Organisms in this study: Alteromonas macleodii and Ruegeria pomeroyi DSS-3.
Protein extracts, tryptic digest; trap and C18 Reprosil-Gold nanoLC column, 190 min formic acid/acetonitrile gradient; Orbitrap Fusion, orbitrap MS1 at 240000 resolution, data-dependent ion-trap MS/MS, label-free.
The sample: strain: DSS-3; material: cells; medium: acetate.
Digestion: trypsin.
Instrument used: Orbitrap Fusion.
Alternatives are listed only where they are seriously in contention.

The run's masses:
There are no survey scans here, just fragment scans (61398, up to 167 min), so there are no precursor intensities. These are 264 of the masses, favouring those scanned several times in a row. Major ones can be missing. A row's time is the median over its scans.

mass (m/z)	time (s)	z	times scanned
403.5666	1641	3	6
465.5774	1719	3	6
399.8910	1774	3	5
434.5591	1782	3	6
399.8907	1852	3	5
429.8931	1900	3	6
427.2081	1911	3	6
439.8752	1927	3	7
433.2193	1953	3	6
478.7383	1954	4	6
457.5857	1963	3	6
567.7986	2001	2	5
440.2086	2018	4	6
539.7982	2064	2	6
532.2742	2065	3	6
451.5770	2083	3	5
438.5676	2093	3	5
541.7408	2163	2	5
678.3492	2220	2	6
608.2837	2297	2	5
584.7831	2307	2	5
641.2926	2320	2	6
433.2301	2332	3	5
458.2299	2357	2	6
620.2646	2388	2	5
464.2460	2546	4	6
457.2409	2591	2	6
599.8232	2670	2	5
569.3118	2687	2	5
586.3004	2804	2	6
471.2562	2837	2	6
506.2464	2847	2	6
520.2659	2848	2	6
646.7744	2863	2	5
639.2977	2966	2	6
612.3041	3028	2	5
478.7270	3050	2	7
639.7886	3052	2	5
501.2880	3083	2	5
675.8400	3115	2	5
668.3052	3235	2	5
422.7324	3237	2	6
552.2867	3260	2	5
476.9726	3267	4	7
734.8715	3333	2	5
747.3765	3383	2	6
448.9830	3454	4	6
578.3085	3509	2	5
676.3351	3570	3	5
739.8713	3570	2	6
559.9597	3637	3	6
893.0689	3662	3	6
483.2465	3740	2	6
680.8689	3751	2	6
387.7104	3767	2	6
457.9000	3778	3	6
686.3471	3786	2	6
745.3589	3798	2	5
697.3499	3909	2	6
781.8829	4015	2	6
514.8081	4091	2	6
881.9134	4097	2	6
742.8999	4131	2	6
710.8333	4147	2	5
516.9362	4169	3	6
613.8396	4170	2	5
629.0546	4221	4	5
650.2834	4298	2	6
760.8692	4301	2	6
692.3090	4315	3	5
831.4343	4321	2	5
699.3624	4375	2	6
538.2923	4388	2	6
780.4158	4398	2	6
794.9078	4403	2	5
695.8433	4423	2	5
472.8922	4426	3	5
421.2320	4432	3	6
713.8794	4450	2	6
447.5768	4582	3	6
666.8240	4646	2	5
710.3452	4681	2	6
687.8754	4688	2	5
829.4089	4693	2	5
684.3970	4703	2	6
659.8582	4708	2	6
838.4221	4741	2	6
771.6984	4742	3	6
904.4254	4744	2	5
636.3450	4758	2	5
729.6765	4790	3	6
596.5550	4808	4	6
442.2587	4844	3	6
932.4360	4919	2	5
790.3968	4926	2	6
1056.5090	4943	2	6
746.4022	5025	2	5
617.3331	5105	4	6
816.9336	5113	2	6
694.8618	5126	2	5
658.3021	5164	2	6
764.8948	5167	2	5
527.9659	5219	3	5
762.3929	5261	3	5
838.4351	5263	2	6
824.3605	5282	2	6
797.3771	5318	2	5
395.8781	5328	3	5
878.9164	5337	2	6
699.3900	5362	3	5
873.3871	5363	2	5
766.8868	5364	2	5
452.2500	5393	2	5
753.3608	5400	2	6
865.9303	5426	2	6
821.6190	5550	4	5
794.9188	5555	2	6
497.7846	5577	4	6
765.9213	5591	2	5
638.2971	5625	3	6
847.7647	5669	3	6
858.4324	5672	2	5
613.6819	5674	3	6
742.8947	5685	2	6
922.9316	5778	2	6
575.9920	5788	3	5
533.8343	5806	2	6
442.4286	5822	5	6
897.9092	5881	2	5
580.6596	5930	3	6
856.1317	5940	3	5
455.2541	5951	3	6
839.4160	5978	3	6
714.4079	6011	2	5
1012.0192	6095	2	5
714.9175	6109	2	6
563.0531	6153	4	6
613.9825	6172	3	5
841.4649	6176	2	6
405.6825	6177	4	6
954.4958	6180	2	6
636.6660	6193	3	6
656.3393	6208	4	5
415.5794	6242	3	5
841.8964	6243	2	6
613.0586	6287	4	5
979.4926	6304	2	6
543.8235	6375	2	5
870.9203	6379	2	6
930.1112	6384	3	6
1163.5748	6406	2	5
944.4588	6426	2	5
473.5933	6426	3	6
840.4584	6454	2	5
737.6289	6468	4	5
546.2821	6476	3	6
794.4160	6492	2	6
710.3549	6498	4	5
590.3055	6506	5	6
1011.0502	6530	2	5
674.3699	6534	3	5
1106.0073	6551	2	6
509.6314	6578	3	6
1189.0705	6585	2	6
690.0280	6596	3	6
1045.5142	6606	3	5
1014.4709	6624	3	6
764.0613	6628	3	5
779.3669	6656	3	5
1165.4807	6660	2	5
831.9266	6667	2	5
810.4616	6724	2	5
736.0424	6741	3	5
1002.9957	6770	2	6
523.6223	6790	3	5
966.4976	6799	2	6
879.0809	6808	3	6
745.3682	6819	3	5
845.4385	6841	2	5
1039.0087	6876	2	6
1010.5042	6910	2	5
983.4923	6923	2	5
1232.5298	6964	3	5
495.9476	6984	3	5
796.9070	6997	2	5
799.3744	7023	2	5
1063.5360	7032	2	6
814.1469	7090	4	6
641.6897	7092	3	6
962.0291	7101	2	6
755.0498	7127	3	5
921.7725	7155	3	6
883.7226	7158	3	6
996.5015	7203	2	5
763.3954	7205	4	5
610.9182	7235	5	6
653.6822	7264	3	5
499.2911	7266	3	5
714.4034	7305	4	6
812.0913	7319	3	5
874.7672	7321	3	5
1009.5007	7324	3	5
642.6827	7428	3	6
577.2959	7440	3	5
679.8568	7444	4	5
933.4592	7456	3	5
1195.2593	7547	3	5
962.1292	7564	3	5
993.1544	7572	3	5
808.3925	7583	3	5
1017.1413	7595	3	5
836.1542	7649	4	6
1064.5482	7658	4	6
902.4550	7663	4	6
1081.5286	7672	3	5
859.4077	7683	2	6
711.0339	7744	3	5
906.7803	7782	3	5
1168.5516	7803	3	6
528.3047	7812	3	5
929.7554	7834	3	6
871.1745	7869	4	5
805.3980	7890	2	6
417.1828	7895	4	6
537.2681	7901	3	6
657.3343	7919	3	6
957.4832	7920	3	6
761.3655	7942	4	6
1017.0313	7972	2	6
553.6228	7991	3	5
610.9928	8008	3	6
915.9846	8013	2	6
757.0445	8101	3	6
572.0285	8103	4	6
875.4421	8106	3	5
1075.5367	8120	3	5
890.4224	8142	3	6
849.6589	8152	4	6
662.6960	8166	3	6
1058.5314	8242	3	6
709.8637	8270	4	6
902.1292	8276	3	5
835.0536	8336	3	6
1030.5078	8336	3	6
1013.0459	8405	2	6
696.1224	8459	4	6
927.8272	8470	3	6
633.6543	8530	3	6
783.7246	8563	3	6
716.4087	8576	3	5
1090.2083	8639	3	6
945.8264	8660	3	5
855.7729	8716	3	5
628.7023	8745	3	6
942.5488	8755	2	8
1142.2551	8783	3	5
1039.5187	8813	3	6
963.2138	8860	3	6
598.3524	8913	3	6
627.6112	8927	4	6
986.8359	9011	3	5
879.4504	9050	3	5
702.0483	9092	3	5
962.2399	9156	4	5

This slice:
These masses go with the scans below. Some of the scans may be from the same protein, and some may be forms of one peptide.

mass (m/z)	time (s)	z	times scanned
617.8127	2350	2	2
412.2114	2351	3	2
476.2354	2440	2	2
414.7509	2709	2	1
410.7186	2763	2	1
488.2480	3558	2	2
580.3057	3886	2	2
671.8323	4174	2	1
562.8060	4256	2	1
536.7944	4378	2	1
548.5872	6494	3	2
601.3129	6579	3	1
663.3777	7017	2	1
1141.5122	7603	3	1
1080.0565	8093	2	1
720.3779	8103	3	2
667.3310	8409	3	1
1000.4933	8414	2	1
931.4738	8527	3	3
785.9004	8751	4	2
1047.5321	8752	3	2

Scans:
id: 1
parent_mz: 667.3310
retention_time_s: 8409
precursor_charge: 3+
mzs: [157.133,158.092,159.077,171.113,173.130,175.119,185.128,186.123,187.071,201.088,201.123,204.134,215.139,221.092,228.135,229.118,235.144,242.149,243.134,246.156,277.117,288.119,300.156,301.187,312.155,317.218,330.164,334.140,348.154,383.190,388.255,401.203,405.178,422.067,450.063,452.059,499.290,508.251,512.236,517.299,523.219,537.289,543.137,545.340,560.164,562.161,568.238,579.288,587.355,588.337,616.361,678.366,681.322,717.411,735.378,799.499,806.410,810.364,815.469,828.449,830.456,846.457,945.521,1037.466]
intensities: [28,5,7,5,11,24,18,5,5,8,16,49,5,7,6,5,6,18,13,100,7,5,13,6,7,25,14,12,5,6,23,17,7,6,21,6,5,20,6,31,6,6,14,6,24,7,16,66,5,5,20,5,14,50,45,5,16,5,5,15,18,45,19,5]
Fragment annotation:
ion	m/z
y2-H2O	186.123
y2	204.134
b2	221.092
int ALG	242.149
int AVE	300.156
int LES-H2O	312.155
y3	317.218
int LES	330.164
int GFE	334.140
int FEA	348.154
y4	388.255
int ALES	401.203
int GFEA	405.178
y5-H2O	499.290
y5	517.299
b5	568.238
y6	616.361
b6	681.322
y7	717.411
b7	810.364
y8-H2O	828.449
y8	846.457
y9	945.521
b10-H2O	1037.466
Peptide: YGFEALESSAVETVEALGK, 99%

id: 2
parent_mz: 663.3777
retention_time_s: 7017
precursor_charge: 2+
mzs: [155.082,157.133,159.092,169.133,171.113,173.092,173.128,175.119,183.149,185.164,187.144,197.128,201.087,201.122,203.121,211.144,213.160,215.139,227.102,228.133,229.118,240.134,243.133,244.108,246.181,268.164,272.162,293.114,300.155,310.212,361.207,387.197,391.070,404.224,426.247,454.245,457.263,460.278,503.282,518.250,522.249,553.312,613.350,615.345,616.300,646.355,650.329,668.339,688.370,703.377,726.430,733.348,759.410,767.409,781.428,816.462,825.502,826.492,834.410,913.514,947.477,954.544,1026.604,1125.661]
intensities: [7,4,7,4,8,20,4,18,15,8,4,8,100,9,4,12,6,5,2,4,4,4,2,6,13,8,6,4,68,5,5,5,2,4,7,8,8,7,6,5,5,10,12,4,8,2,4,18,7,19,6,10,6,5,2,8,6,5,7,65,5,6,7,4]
Fragment annotation:
ion	m/z
imm. W	159.092
int LG	171.113
a2	173.092
int LP-CO	183.149
int VL-CO	185.164
b2	201.087
int EV-CO	201.122
int LP	211.144
int VL	213.160
int EV	229.118
int GW	244.108
y2	246.181
int PLG	268.164
a3	272.162
b3	300.155
int VLP	310.212
y3	361.207
int PLGW	454.245
y8²⁺	457.263
y4	460.278
int PLGWV	553.312
y5	646.355
int PLGWVD	668.339
y6	703.377
y7	816.462
y8	913.514
y9	1026.604
y10	1125.661
Peptide: AEVLPLGWVDVK, 99%

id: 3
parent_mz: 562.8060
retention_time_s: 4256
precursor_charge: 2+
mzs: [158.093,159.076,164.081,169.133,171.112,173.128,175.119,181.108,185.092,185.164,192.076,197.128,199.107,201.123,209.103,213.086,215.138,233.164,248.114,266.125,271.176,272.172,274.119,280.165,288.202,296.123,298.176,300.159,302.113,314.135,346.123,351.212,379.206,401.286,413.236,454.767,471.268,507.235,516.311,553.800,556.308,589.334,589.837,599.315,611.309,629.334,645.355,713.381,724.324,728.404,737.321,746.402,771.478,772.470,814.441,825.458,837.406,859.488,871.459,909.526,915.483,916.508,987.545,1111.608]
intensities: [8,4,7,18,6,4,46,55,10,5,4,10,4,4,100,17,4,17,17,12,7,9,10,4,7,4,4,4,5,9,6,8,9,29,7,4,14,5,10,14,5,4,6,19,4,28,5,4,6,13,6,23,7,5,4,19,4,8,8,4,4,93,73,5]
Fragment annotation:
ion	m/z
y1-NH3	158.093
int GI	171.112
y1	175.119
a2	181.108
int IT-H2O	197.128
b2	209.103
int IT	215.138
b3-H2O	248.114
b3	266.125
y2-NH3	271.176
y2	288.202
int TED	346.123
a4	351.212
b4	379.206
y3	401.286
y4	516.311
p-H2O²⁺	553.800
y5	645.355
b7	724.324
y6	746.402
b8	837.406
y7	859.488
y8	916.508
y9	987.545
Peptide: HAGITEDLLR, 99%

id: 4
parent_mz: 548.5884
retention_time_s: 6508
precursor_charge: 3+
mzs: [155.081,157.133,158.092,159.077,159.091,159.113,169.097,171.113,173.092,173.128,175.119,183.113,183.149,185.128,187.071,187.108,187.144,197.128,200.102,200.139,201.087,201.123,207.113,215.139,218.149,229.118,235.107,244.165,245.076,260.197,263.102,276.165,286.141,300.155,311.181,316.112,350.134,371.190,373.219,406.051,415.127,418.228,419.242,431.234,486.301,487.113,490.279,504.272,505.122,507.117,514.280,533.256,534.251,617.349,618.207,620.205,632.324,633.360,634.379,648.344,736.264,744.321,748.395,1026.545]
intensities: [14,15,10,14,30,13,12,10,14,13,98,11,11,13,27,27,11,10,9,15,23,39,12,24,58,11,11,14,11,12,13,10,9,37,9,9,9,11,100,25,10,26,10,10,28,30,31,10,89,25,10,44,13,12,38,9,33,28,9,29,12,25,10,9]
Fragment annotation: none
Peptide: no confident match

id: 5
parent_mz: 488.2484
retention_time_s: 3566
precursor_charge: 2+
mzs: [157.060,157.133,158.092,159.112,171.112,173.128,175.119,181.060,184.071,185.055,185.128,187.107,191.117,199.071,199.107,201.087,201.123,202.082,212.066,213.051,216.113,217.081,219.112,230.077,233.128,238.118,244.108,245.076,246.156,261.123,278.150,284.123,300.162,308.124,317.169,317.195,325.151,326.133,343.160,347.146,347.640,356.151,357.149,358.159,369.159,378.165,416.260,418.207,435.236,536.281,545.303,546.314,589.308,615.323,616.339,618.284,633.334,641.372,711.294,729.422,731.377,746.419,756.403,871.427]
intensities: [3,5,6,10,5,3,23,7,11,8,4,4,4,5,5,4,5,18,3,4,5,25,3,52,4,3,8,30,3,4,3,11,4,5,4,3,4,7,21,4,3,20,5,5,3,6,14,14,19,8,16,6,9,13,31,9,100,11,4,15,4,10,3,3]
Fragment annotation:
ion	m/z
y1-NH3	158.092
int PT-CO	171.112
y1	175.119
int PT	199.107
a2	202.082
b2-H2O	212.066
b2-NH3	213.051
b2	230.077
int PY-CO	233.128
int PY	261.123
y5²⁺	317.169
b3-H2O	325.151
b3-NH3	326.133
b3	343.160
y3-NH3	418.207
y3	435.236
y4	536.281
y5-H2O	615.323
y5	633.334
y6	746.419
Peptide: NDLPTPYR, 99%

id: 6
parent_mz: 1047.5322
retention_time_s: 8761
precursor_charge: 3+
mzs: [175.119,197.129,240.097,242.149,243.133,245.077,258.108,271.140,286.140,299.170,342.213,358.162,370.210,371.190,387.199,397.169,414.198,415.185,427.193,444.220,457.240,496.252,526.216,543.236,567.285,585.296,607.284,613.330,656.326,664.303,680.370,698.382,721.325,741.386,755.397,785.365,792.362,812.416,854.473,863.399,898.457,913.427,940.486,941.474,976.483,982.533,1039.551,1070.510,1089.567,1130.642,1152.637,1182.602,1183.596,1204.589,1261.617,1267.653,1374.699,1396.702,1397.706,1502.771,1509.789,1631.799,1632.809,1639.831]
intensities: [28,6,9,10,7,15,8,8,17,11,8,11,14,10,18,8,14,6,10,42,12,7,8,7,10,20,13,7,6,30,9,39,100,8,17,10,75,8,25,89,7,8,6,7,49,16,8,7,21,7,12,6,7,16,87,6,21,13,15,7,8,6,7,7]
Fragment annotation:
ion	m/z
y1	175.119
int EQ-H2O	240.097
b3	242.149
int EL	243.133
int DE	245.077
int EQ	258.108
int GID	286.140
b4	299.170
a5	342.213
int IDE	358.162
b5	370.210
int LEQ	371.190
y3	387.199
int QGID	414.198
int GIDE	415.185
y4-NH3	427.193
y4	444.220
b6	457.240
b7-H2O	567.285
b7	585.296
y5	607.284
y6	664.303
b8-H2O	680.370
b8	698.382
y7	721.325
b9	755.397
y8	792.362
b10	854.473
y9	863.399
y10	976.483
b11	982.533
b12	1039.551
y11	1089.567
b13	1152.637
y12	1204.589
y13	1261.617
b14	1267.653
y14	1374.699
b15	1396.702
b15+i	1397.706
y15	1502.771
b16	1509.789
y16	1631.799
y16+i	1632.809
Peptide: AAVGASQIGVQGIDELEQIGDLLAAGGYGPDR, 99%

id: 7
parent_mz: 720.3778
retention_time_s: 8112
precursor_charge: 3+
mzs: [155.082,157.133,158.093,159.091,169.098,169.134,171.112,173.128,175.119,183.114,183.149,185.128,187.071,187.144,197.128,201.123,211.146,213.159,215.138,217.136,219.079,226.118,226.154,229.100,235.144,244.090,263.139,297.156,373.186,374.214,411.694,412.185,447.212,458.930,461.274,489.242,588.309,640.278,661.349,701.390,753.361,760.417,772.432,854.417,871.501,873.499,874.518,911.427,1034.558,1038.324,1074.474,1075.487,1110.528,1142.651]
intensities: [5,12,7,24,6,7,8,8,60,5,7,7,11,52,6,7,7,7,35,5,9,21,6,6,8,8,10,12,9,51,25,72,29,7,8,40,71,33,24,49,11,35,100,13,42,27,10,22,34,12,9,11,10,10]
Fragment annotation:
ion	m/z
int AL-CO	157.133
y1-NH3	158.093
int VA	171.112
int LS-CO	173.128
y1	175.119
int LS-H2O	183.114
int LP-CO	183.149
int AL	185.128
int AD	187.071
a2	187.144
b2-H2O	197.128
int LS	201.123
int LP	211.146
int LV	213.159
b2	215.138
int PQ	226.118
int PM	229.100
int YV-CO	235.144
int DQ	244.090
int YV	263.139
int PQA	297.156
y3	374.214
int PQAD	412.185
y4	489.242
y5	588.309
int PQADPM	640.278
y6	701.390
y7	772.432
b8	854.417
y8	871.501
y9	1034.558
Peptide: TLPQADPMLSAYVALVDQAR, 99%

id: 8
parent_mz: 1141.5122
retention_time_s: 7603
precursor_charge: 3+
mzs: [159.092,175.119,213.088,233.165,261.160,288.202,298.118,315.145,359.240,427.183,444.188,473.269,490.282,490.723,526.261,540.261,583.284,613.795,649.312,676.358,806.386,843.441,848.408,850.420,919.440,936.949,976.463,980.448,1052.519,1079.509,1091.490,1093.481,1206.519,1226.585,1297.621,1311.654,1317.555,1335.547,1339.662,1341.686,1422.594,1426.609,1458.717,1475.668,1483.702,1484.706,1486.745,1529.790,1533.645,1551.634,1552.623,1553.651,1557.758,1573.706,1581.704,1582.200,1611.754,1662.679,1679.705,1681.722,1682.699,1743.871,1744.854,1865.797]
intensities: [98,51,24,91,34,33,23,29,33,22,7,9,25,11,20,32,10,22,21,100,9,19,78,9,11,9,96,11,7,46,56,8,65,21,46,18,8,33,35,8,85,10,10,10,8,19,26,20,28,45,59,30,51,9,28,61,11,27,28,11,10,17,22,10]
Fragment annotation:
ion	m/z
imm. W	159.092
y1	175.119
int PD	213.088
a2	233.165
b2	261.160
y2	288.202
int WQ	315.145
y3	359.240
int PDVD	427.183
int WQE	444.188
y4	490.282
b10-H2O²⁺	583.284
y5	676.358
b7	843.441
y7	848.408
y8	919.440
y9	976.463
y10	1091.490
y11	1206.519
y12-H2O	1317.555
y12	1335.547
b12	1339.662
y13	1422.594
y26²⁺	1475.668
b13	1486.745
y14-H2O	1533.645
y14	1551.634
b14	1557.758
y28²⁺	1581.704
y28²⁺+i	1582.200
y15-NH3	1662.679
y15	1679.705
b15	1743.871
y16	1865.797
Peptide: FLPDVDRPNEGVFAWQESEDDGAGDWMALR, 99%

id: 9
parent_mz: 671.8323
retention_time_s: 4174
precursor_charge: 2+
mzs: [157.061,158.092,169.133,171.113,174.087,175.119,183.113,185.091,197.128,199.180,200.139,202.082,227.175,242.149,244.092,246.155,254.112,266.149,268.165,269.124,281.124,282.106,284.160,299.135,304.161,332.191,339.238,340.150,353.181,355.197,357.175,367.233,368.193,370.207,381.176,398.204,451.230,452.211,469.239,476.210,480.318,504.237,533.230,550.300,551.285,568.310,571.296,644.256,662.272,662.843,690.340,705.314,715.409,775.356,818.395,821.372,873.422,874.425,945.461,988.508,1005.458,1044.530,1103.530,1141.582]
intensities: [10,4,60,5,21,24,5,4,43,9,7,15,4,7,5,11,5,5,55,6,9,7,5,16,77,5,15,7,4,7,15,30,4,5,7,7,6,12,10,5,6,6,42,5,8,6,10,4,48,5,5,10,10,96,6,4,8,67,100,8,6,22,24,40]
Fragment annotation:
ion	m/z
y1-NH3	158.092
int PV-CO	169.133
int VA	171.113
a2	174.087
y1	175.119
int SP	185.091
int PV	197.128
b2	202.082
int EGG	244.092
int SPV-H2O	266.149
int PVA	268.165
b3-H2O	281.124
b3-NH3	282.106
int SPV	284.160
b3	299.135
y2	304.161
int SPVA	355.197
int IEGG	357.175
int PVAV	367.233
a4	370.207
b4-NH3	381.176
b4	398.204
b5-H2O	451.230
b5-NH3	452.211
b5	469.239
y4	476.210
int PVAVI	480.318
y5	533.230
b6-H2O	550.300
b6-NH3	551.285
b6	568.310
y11²⁺	571.296
y6-H2O	644.256
y6	662.272
y7	775.356
y8	874.425
y9	945.461
y10	1044.530
y11	1141.582
Peptide: NSPVAVIEGGDER, 99%

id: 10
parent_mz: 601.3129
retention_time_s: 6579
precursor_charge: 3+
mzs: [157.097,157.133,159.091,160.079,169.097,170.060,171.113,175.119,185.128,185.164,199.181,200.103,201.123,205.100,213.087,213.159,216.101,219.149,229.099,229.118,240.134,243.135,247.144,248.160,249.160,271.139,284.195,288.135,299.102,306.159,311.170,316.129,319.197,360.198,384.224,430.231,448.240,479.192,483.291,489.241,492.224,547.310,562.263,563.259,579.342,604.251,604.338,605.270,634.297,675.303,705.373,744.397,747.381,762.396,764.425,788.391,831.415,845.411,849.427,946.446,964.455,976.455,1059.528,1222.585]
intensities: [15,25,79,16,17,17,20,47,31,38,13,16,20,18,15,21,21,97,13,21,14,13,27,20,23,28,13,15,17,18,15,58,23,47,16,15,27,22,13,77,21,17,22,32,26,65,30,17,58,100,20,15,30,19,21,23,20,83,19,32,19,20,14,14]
Fragment annotation:
ion	m/z
y1	175.119
a2	185.164
b2	213.159
int NGV	271.139
y3	360.198
b4	384.224
b5	483.291
y4	489.241
y6	675.303
y7	788.391
y8	845.411
y9	976.455
Peptide: VLNGVLETMGLADEGQR, 90%

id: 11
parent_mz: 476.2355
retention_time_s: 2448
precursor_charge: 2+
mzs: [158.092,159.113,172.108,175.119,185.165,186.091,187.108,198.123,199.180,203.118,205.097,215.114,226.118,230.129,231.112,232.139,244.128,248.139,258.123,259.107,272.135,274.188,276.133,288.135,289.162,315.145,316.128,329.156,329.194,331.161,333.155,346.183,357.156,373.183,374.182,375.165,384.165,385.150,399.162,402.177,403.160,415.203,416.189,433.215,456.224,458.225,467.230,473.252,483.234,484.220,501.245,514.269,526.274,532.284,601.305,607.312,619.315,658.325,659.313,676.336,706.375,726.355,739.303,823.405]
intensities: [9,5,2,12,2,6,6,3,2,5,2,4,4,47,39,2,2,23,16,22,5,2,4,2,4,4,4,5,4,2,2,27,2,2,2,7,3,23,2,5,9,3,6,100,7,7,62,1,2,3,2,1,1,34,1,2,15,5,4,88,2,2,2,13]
Fragment annotation:
ion	m/z
y1-NH3	158.092
int SV-CO	159.113
y1	175.119
int SV	187.108
int FG	205.097
y2-NH3	215.114
int GSV-H2O	226.118
y2	232.139
int GSV	244.128
a2	248.139
b2-H2O	258.123
b2-NH3	259.107
y3-NH3	272.135
b2	276.133
y3	289.162
b3-H2O	315.145
b3-NH3	316.128
y4-NH3	329.156
int GSVS	331.161
b3	333.155
y4	346.183
b4-H2O	402.177
b4-NH3	403.160
y5-H2O	415.203
y5-NH3	416.189
y5	433.215
p-H2O²⁺	467.230
b5-H2O	501.245
y6-H2O	514.269
y6	532.284
y7-H2O	601.305
y7	619.315
y8-H2O	658.325
y8-NH3	659.313
y8	676.336
y9	823.405
Peptide: QFGSVSGGGR, 99%

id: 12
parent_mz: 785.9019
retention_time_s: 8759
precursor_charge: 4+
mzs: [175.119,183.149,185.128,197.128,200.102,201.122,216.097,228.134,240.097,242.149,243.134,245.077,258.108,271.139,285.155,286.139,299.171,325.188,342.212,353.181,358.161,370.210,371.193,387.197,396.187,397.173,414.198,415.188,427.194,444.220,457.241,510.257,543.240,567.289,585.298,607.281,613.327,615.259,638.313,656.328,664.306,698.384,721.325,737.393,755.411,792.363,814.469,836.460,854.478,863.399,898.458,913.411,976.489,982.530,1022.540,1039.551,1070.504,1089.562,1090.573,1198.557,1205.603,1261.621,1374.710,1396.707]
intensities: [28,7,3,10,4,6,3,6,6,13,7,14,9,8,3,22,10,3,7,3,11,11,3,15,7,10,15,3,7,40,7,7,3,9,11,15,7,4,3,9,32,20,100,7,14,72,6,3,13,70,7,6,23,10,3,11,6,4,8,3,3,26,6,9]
Same neutral mass as scan 6, at another charge and at about the same time. The peaks in common include that scan's y6, y7, y8, y9, y10, y11, y13 and y14.
Fragment annotation:
ion	m/z
y1	175.119
int LA	185.128
int AAG	200.102
int SQ	216.097
int VQ	228.134
int EQ-H2O	240.097
b3	242.149
int EL	243.134
int DE	245.077
int EQ	258.108
int GVQ	285.155
int GID	286.139
b4	299.171
a5	342.212
int LEQ-H2O	353.181
int IDE	358.161
b5	370.210
int LEQ	371.193
y3	387.197
int QGID	414.198
y4-NH3	427.194
y4	444.220
b6	457.241
b7-H2O	567.289
b7	585.298
y5	607.281
y6	664.306
b8	698.384
y7	721.325
b9-H2O	737.393
b9	755.411
y8	792.363
b10-H2O	836.460
b10	854.478
y9	863.399
y10	976.489
b11	982.530
b12	1039.551
y11	1089.562
y13	1261.621
y14	1374.710
b15	1396.707
Peptide: AAVGASQIGVQGIDELEQIGDLLAAGGYGPDR, 99%

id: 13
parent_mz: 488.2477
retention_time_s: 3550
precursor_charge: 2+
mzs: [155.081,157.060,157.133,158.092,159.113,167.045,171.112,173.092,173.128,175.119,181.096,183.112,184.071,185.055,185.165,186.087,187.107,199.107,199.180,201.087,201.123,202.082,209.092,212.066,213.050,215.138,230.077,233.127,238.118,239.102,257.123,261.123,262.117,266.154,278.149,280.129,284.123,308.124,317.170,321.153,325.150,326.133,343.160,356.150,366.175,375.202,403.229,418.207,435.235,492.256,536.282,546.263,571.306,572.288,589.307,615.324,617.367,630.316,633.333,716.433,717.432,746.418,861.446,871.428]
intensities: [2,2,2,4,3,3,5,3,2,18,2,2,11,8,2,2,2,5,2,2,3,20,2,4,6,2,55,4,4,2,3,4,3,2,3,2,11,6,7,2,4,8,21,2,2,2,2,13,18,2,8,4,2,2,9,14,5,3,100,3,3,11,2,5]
Same precursor as scan 5 and at about the same time. The peaks in common include scan 5's b2, b3, y1, y3, y4, y5, y5²⁺ and y6.
Fragment annotation:
ion	m/z
y1-NH3	158.092
int PT-CO	171.112
y1	175.119
int PT-H2O	181.096
int PT	199.107
a2	202.082
b2-H2O	212.066
b2-NH3	213.050
b2	230.077
int PY-CO	233.127
int PY	261.123
y5²⁺	317.170
y2-NH3	321.153
b3-H2O	325.150
b3-NH3	326.133
b3	343.160
y3-NH3	418.207
y3	435.235
y4	536.282
y5-H2O	615.324
y5	633.333
y6	746.418
y7	861.446
Peptide: NDLPTPYR, 99%

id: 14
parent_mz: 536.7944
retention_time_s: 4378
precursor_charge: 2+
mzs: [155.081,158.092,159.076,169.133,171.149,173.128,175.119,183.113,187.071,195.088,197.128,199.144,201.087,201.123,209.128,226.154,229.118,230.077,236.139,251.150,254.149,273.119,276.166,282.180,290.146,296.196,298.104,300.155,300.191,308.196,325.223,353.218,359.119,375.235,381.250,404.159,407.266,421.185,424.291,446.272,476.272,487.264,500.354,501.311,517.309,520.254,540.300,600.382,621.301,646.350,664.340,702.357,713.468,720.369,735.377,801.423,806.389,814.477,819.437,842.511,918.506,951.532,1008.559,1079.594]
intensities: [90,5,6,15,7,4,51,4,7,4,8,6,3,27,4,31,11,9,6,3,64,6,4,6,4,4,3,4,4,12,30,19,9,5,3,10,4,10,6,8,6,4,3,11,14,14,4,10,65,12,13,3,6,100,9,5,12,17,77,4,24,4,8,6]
Fragment annotation:
ion	m/z
b2	155.081
y1-NH3	158.092
int PV-CO	169.133
int VV-CO	171.149
int VT-CO	173.128
y1	175.119
int VT-H2O	183.113
int PV	197.128
int VV	199.144
int VT	201.123
a3	226.154
b3-H2O	236.139
b3	254.149
y2-NH3	273.119
int VVT-H2O	282.180
y2	290.146
int PVV	296.196
int VVT	300.191
a4	325.223
b4	353.218
y3-NH3	404.159
y3	421.185
y4	520.254
y5	621.301
y6-H2O	702.357
y6	720.369
y7-H2O	801.423
y7	819.437
y8	918.506
Peptide: GPVVVTVMDR, 99%
Further peaks fit a co-eluting peptide: VEADIAGHGQEVLIR (3+, m/z 536.29): b2 229.118, b3 300.155, y4 500.354, y7 814.477, y8 951.532, y9 1008.559, y10 1079.594

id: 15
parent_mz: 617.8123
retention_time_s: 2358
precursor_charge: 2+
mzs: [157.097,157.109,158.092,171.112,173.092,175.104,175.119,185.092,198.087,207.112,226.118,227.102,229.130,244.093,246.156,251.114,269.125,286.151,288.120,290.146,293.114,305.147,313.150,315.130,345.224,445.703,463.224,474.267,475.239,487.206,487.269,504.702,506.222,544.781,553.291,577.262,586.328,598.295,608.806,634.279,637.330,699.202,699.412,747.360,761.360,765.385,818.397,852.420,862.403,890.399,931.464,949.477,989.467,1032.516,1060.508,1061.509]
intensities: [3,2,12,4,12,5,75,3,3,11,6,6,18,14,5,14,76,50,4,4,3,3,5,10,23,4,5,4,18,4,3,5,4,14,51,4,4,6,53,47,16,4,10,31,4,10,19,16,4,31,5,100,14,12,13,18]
Fragment annotation:
ion	m/z
int PS-CO	157.097
y1-H2O	157.109
y1-NH3	158.092
int VA	171.112
y1	175.119
int PS	185.092
y2-NH3	229.130
y2	246.156
b2-NH3	269.125
b2	286.151
int YE	293.114
int PSQ	313.150
y3	345.224
b7²⁺	445.703
y4	474.267
y8²⁺	475.239
y9-NH3²⁺	544.781
y9²⁺	553.291
b5	598.295
p-H2O²⁺	608.806
y5	637.330
b6	761.360
y6	765.385
y7	852.420
a7	862.403
b7	890.399
y8-H2O	931.464
y8	949.477
b8	989.467
a9	1032.516
b9	1060.508
Peptide: ERPSQYEVAR, 99%
Further peaks fit a co-eluting peptide: TADQAIGASEDR (2+, m/z 617.29): b2 173.092, b3 288.120, y2 290.146, y4 506.222, y6 634.279, y7 747.360, y8 818.397

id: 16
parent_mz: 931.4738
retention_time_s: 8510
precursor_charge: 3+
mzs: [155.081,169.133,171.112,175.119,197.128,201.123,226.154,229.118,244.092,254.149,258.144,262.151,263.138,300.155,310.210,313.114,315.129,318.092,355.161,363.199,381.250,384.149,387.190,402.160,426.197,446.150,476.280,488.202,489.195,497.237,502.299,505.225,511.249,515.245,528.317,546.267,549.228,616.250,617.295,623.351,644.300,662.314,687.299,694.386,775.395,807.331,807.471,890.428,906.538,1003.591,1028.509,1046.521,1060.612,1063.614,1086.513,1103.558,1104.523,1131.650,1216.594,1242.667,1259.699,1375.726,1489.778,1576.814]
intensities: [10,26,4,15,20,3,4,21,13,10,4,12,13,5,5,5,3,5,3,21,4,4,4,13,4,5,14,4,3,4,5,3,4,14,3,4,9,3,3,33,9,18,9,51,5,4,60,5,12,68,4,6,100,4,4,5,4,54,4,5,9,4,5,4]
Fragment annotation:
ion	m/z
int GP	155.081
int PV-CO	169.133
int GL	171.112
y1	175.119
int PV	197.128
a2	201.123
b2	229.118
int DQ	244.092
int GPV	254.149
int GLS	258.144
y2	262.151
b3	300.155
int PVL	310.210
int DQA	315.129
int SDD	318.092
y3	363.199
int PVLA	381.250
b4	387.190
b5-H2O	426.197
int SDDQ	446.150
y4	476.280
b6-H2O	497.237
y9²⁺	502.299
b6	515.245
int PVLAF	528.317
y5	623.351
b7-H2O	644.300
b7	662.314
y6	694.386
b8	775.395
y7	807.471
b9	890.428
y8	906.538
y9	1003.591
b11-H2O	1028.509
b11	1046.521
y10	1060.612
y11	1131.650
y12	1259.699
Peptide: LDASGAFIDGVGLSDDQAGPVLAFLTSR, 99%

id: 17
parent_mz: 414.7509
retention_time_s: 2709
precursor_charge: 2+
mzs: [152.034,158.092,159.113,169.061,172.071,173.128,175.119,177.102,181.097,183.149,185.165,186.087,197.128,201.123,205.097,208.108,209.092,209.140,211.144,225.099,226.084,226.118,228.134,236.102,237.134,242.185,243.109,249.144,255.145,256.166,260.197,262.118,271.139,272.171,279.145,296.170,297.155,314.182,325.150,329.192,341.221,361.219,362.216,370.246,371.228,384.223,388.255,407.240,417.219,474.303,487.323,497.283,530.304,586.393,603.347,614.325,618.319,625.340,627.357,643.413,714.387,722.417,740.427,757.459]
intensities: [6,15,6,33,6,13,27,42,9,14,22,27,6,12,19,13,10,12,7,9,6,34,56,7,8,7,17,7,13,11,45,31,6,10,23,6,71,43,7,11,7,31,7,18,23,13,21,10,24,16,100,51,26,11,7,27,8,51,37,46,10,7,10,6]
Fragment annotation:
ion	m/z
a2	158.092
b2-NH3	169.061
b2	186.087
b3-H2O	225.099
b3-NH3	226.084
y2-H2O	242.185
b3	243.109
int GVV	256.166
y2	260.197
int NGV	271.139
b4-NH3	325.150
int VQI	341.221
y3-H2O	370.246
y3-NH3	371.228
int GVVQ	384.223
y3	388.255
y4	487.323
y5	586.393
y6	643.413
y7-NH3	740.427
y7	757.459
Peptide: ANGVVQIK, 99%
Further peaks fit a co-eluting peptide: LSPLNQR (2+, m/z 414.24): y1 175.119, b2 201.123, y3 417.219, y4 530.304, y5 627.357, y6 714.387

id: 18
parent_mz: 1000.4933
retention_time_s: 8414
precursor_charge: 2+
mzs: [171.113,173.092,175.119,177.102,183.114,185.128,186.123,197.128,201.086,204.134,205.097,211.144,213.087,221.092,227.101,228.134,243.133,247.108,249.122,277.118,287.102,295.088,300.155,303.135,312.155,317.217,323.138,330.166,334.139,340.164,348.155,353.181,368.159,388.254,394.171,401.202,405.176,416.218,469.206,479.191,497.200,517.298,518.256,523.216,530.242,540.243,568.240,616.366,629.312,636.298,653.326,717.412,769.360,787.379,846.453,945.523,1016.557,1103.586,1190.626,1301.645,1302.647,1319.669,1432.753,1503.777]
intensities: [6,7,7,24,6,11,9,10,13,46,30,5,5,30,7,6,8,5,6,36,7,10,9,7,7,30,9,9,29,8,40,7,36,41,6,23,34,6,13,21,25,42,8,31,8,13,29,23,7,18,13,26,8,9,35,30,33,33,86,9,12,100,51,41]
Same neutral mass as scan 1, at another charge and at about the same time. Recurring here: scan 1's y2, y3, y4, y5, y6, y7, y8 and y9.
Fragment annotation:
ion	m/z
int AV	171.113
int EA-CO	173.092
int GF-CO	177.102
int AL	185.128
y2-H2O	186.123
int EA	201.086
y2	204.134
int GF	205.097
b2	221.092
int LE	243.133
int FE-CO	249.122
int FE	277.118
int AVE	300.155
int LES-H2O	312.155
y3	317.217
int LES	330.166
int GFE	334.139
a3	340.164
int FEA	348.155
b3	368.159
y4	388.254
int ALES	401.202
int GFEA	405.176
a4	469.206
b4-H2O	479.191
b4	497.200
y5	517.298
a5	540.243
b5	568.240
y6	616.366
y7	717.412
y8	846.453
y9	945.523
y10	1016.557
y11	1103.586
y12	1190.626
y13-H2O	1301.645
y13-NH3	1302.647
y13	1319.669
y14	1432.753
y15	1503.777
Peptide: YGFEALESSAVETVEALGK, 99%

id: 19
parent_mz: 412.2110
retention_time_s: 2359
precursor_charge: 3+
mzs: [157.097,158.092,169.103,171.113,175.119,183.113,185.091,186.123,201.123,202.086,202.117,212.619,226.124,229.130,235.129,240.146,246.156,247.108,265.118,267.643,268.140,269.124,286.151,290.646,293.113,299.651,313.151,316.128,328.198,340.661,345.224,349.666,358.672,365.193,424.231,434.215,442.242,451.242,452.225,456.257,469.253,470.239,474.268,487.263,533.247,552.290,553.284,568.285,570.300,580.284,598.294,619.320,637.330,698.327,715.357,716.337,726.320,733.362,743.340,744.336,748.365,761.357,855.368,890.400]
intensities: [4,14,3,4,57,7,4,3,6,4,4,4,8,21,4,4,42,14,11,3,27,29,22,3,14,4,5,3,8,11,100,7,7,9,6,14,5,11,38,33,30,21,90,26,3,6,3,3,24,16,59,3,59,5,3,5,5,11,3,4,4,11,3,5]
Same neutral mass as scan 15, in a different charge state and at about the same time. Shared peaks include scan 15's b5, b6, b7, y1, y2, y3, y4 and y5.
Fragment annotation:
ion	m/z
int PS-CO	157.097
y1-NH3	158.092
int VA	171.113
y1	175.119
int PS	185.091
y2-NH3	229.130
y2	246.156
int YE-CO	265.118
b2-H2O	268.140
b2-NH3	269.124
b2	286.151
b5-H2O²⁺	290.646
int YE	293.113
b5²⁺	299.651
int PSQ	313.151
y3-NH3	328.198
y3	345.224
b3-H2O	365.193
a4	442.242
b4-H2O	452.225
y4-H2O	456.257
int RPSQ	469.253
b4	470.239
y4	474.268
a5	570.300
b5-H2O	580.284
b5	598.294
y5-H2O	619.320
y5	637.330
a6	733.362
b6-H2O	743.340
b6-NH3	744.336
y6-NH3	748.365
b6	761.357
b7	890.400
Peptide: ERPSQYEVAR, 99%

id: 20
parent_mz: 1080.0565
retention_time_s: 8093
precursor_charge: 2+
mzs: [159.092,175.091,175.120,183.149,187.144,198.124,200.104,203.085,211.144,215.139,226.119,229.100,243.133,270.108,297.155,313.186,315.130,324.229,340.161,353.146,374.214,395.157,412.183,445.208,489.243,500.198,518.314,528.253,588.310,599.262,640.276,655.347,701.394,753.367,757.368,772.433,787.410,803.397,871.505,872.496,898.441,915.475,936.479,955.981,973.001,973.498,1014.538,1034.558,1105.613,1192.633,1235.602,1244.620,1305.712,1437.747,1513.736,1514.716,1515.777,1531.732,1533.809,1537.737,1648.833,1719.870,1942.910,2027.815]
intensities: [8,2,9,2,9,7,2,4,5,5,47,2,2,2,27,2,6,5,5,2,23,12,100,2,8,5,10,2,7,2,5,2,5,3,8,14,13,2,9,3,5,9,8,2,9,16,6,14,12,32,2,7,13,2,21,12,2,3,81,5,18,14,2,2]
Same neutral mass as scan 7, in a different charge state and at about the same time. Recurring here: scan 7's y1, y3, y4, y5, y6, y7, y8 and y9.
Fragment annotation:
ion	m/z
y1	175.120
int LP-CO	183.149
a2	187.144
int PQ-CO	198.124
int QA	200.104
int LP	211.144
b2	215.139
int PQ	226.119
int PM	229.100
int PQA	297.155
int QAD	315.130
y3	374.214
int PQAD	412.183
y4	489.243
y5	588.310
int PQADPM	640.276
y6	701.394
y7	772.433
y8	871.505
y17-H2O²⁺	915.475
y18²⁺	973.001
y18²⁺+i	973.498
y9	1034.558
y10	1105.613
y11	1192.633
y12	1305.712
y14	1533.809
y15	1648.833
y16	1719.870
Peptide: TLPQADPMLSAYVALVDQAR, 99%
Further peaks fit a co-eluting peptide: AMLEPILVQGIEPGGQLTTTTEVENWPGDTEVQGPDLMVR (4+, m/z 1081.04): b2 203.085, b4 445.208, y4 518.314, b6 655.347, y7 787.410, y9 1014.538, y14 1513.736

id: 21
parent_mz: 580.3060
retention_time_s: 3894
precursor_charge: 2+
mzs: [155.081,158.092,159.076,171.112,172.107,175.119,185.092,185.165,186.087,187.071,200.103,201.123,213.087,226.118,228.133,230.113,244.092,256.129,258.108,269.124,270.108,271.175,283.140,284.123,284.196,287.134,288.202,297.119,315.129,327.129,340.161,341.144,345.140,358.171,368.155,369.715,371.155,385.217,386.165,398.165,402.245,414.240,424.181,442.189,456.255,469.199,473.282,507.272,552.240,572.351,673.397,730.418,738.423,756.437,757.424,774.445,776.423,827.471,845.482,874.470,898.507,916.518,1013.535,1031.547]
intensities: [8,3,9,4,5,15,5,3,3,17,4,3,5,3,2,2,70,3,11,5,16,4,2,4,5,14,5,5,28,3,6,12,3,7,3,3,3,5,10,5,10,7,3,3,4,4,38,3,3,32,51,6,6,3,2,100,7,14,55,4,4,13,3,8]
Fragment annotation:
ion	m/z
y1-NH3	158.092
int AD-CO	159.076
int VA	171.112
y1	175.119
int AN	186.087
int AD	187.071
int TV	201.123
int NL	228.133
b3	244.092
int ADA	258.108
y2-NH3	271.175
a4	287.134
y2	288.202
b4-H2O	297.119
b4	315.129
a5	358.171
b5-H2O	368.155
y3-NH3	385.217
b5	386.165
y3	402.245
y8-H2O²⁺	414.240
y4-NH3	456.255
b6-H2O	469.199
y4	473.282
y10-H2O²⁺	507.272
y5	572.351
y6	673.397
y7-H2O	756.437
y7-NH3	757.424
y7	774.445
y8-H2O	827.471
y8	845.482
y9-H2O	898.507
y9	916.518
y10-H2O	1013.535
y10	1031.547
Peptide: GADAATTVANLR, 99%

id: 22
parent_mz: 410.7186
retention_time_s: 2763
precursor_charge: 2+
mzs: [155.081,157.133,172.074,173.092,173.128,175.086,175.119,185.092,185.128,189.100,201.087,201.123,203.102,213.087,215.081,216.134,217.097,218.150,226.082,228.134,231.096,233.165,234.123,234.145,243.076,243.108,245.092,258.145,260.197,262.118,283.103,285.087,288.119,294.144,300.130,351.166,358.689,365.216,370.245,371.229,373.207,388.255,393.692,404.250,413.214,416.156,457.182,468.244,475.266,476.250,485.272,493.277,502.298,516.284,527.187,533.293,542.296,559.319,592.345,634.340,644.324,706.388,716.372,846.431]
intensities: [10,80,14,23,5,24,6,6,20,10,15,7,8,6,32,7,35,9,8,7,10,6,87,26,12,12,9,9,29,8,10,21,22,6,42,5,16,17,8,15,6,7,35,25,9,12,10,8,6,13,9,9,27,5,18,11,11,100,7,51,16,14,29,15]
Fragment annotation:
ion	m/z
a2	234.123
b2-NH3	245.092
y2	260.197
b2	262.118
int GNQ	300.130
y3-H2O	370.245
y3-NH3	371.229
y3	388.255
int GNQL	413.214
b4-NH3	416.156
y4-NH3	485.272
y4	502.298
y5-NH3	542.296
y5	559.319
y6	706.388
Peptide: NFGNQLK, 99%

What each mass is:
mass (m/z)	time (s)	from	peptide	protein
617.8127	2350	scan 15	ERPSQYEVAR	hisS
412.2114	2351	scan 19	ERPSQYEVAR	hisS
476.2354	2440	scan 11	QFGSVSGGGR	hisS
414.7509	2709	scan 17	ANGVVQIK	hisS
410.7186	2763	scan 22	NFGNQLK	hisS
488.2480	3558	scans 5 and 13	NDLPTPYR	hisS
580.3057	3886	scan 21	GADAATTVANLR	hisS
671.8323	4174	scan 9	NSPVAVIEGGDER	hisS
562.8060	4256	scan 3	HAGITEDLLR	DUF3052 domain-containing protein (Q5LW30)
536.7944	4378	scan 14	GPVVVTVMDR	hisS
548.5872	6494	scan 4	unlabelled	-
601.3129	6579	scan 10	VLNGVLETMGLADEGQR	hisS
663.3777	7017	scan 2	AEVLPLGWVDVK	DUF3052 domain-containing protein (Q5LW30)
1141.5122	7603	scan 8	FLPDVDRPNEGVFAWQESEDDGAGDWMALR	hisS
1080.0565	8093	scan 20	TLPQADPMLSAYVALVDQAR	MJ0042 family finger-like domain protein (Q5LXB6)
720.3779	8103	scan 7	TLPQADPMLSAYVALVDQAR	MJ0042 family finger-like domain protein (Q5LXB6)
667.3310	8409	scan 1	YGFEALESSAVETVEALGK	hisS
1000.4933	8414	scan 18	YGFEALESSAVETVEALGK	hisS
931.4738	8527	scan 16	LDASGAFIDGVGLSDDQAGPVLAFLTSR	hisS
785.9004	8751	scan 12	AAVGASQIGVQGIDELEQIGDLLAAGGYGPDR	hisS
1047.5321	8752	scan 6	AAVGASQIGVQGIDELEQIGDLLAAGGYGPDR	hisS

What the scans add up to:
- Scans 1, 5, 6, 8, 9, 10, 11, 12, 13, 14, 15, 16, 17, 18, 19, 21 and 22: 13 peptides of Histidine--tRNA ligase (hisS, Q5LVN3). These scans cover residues 43-91, 107-114, 181-197, 224-295, 331-340, 381-390, 419-425, 431-451 and 470-479 of its 495 residues.
- Scans 2 and 3: 2 peptides of DUF3052 domain-containing protein (SPO0513, Q5LW30). These scans cover residues 96-117 of its 135 residues.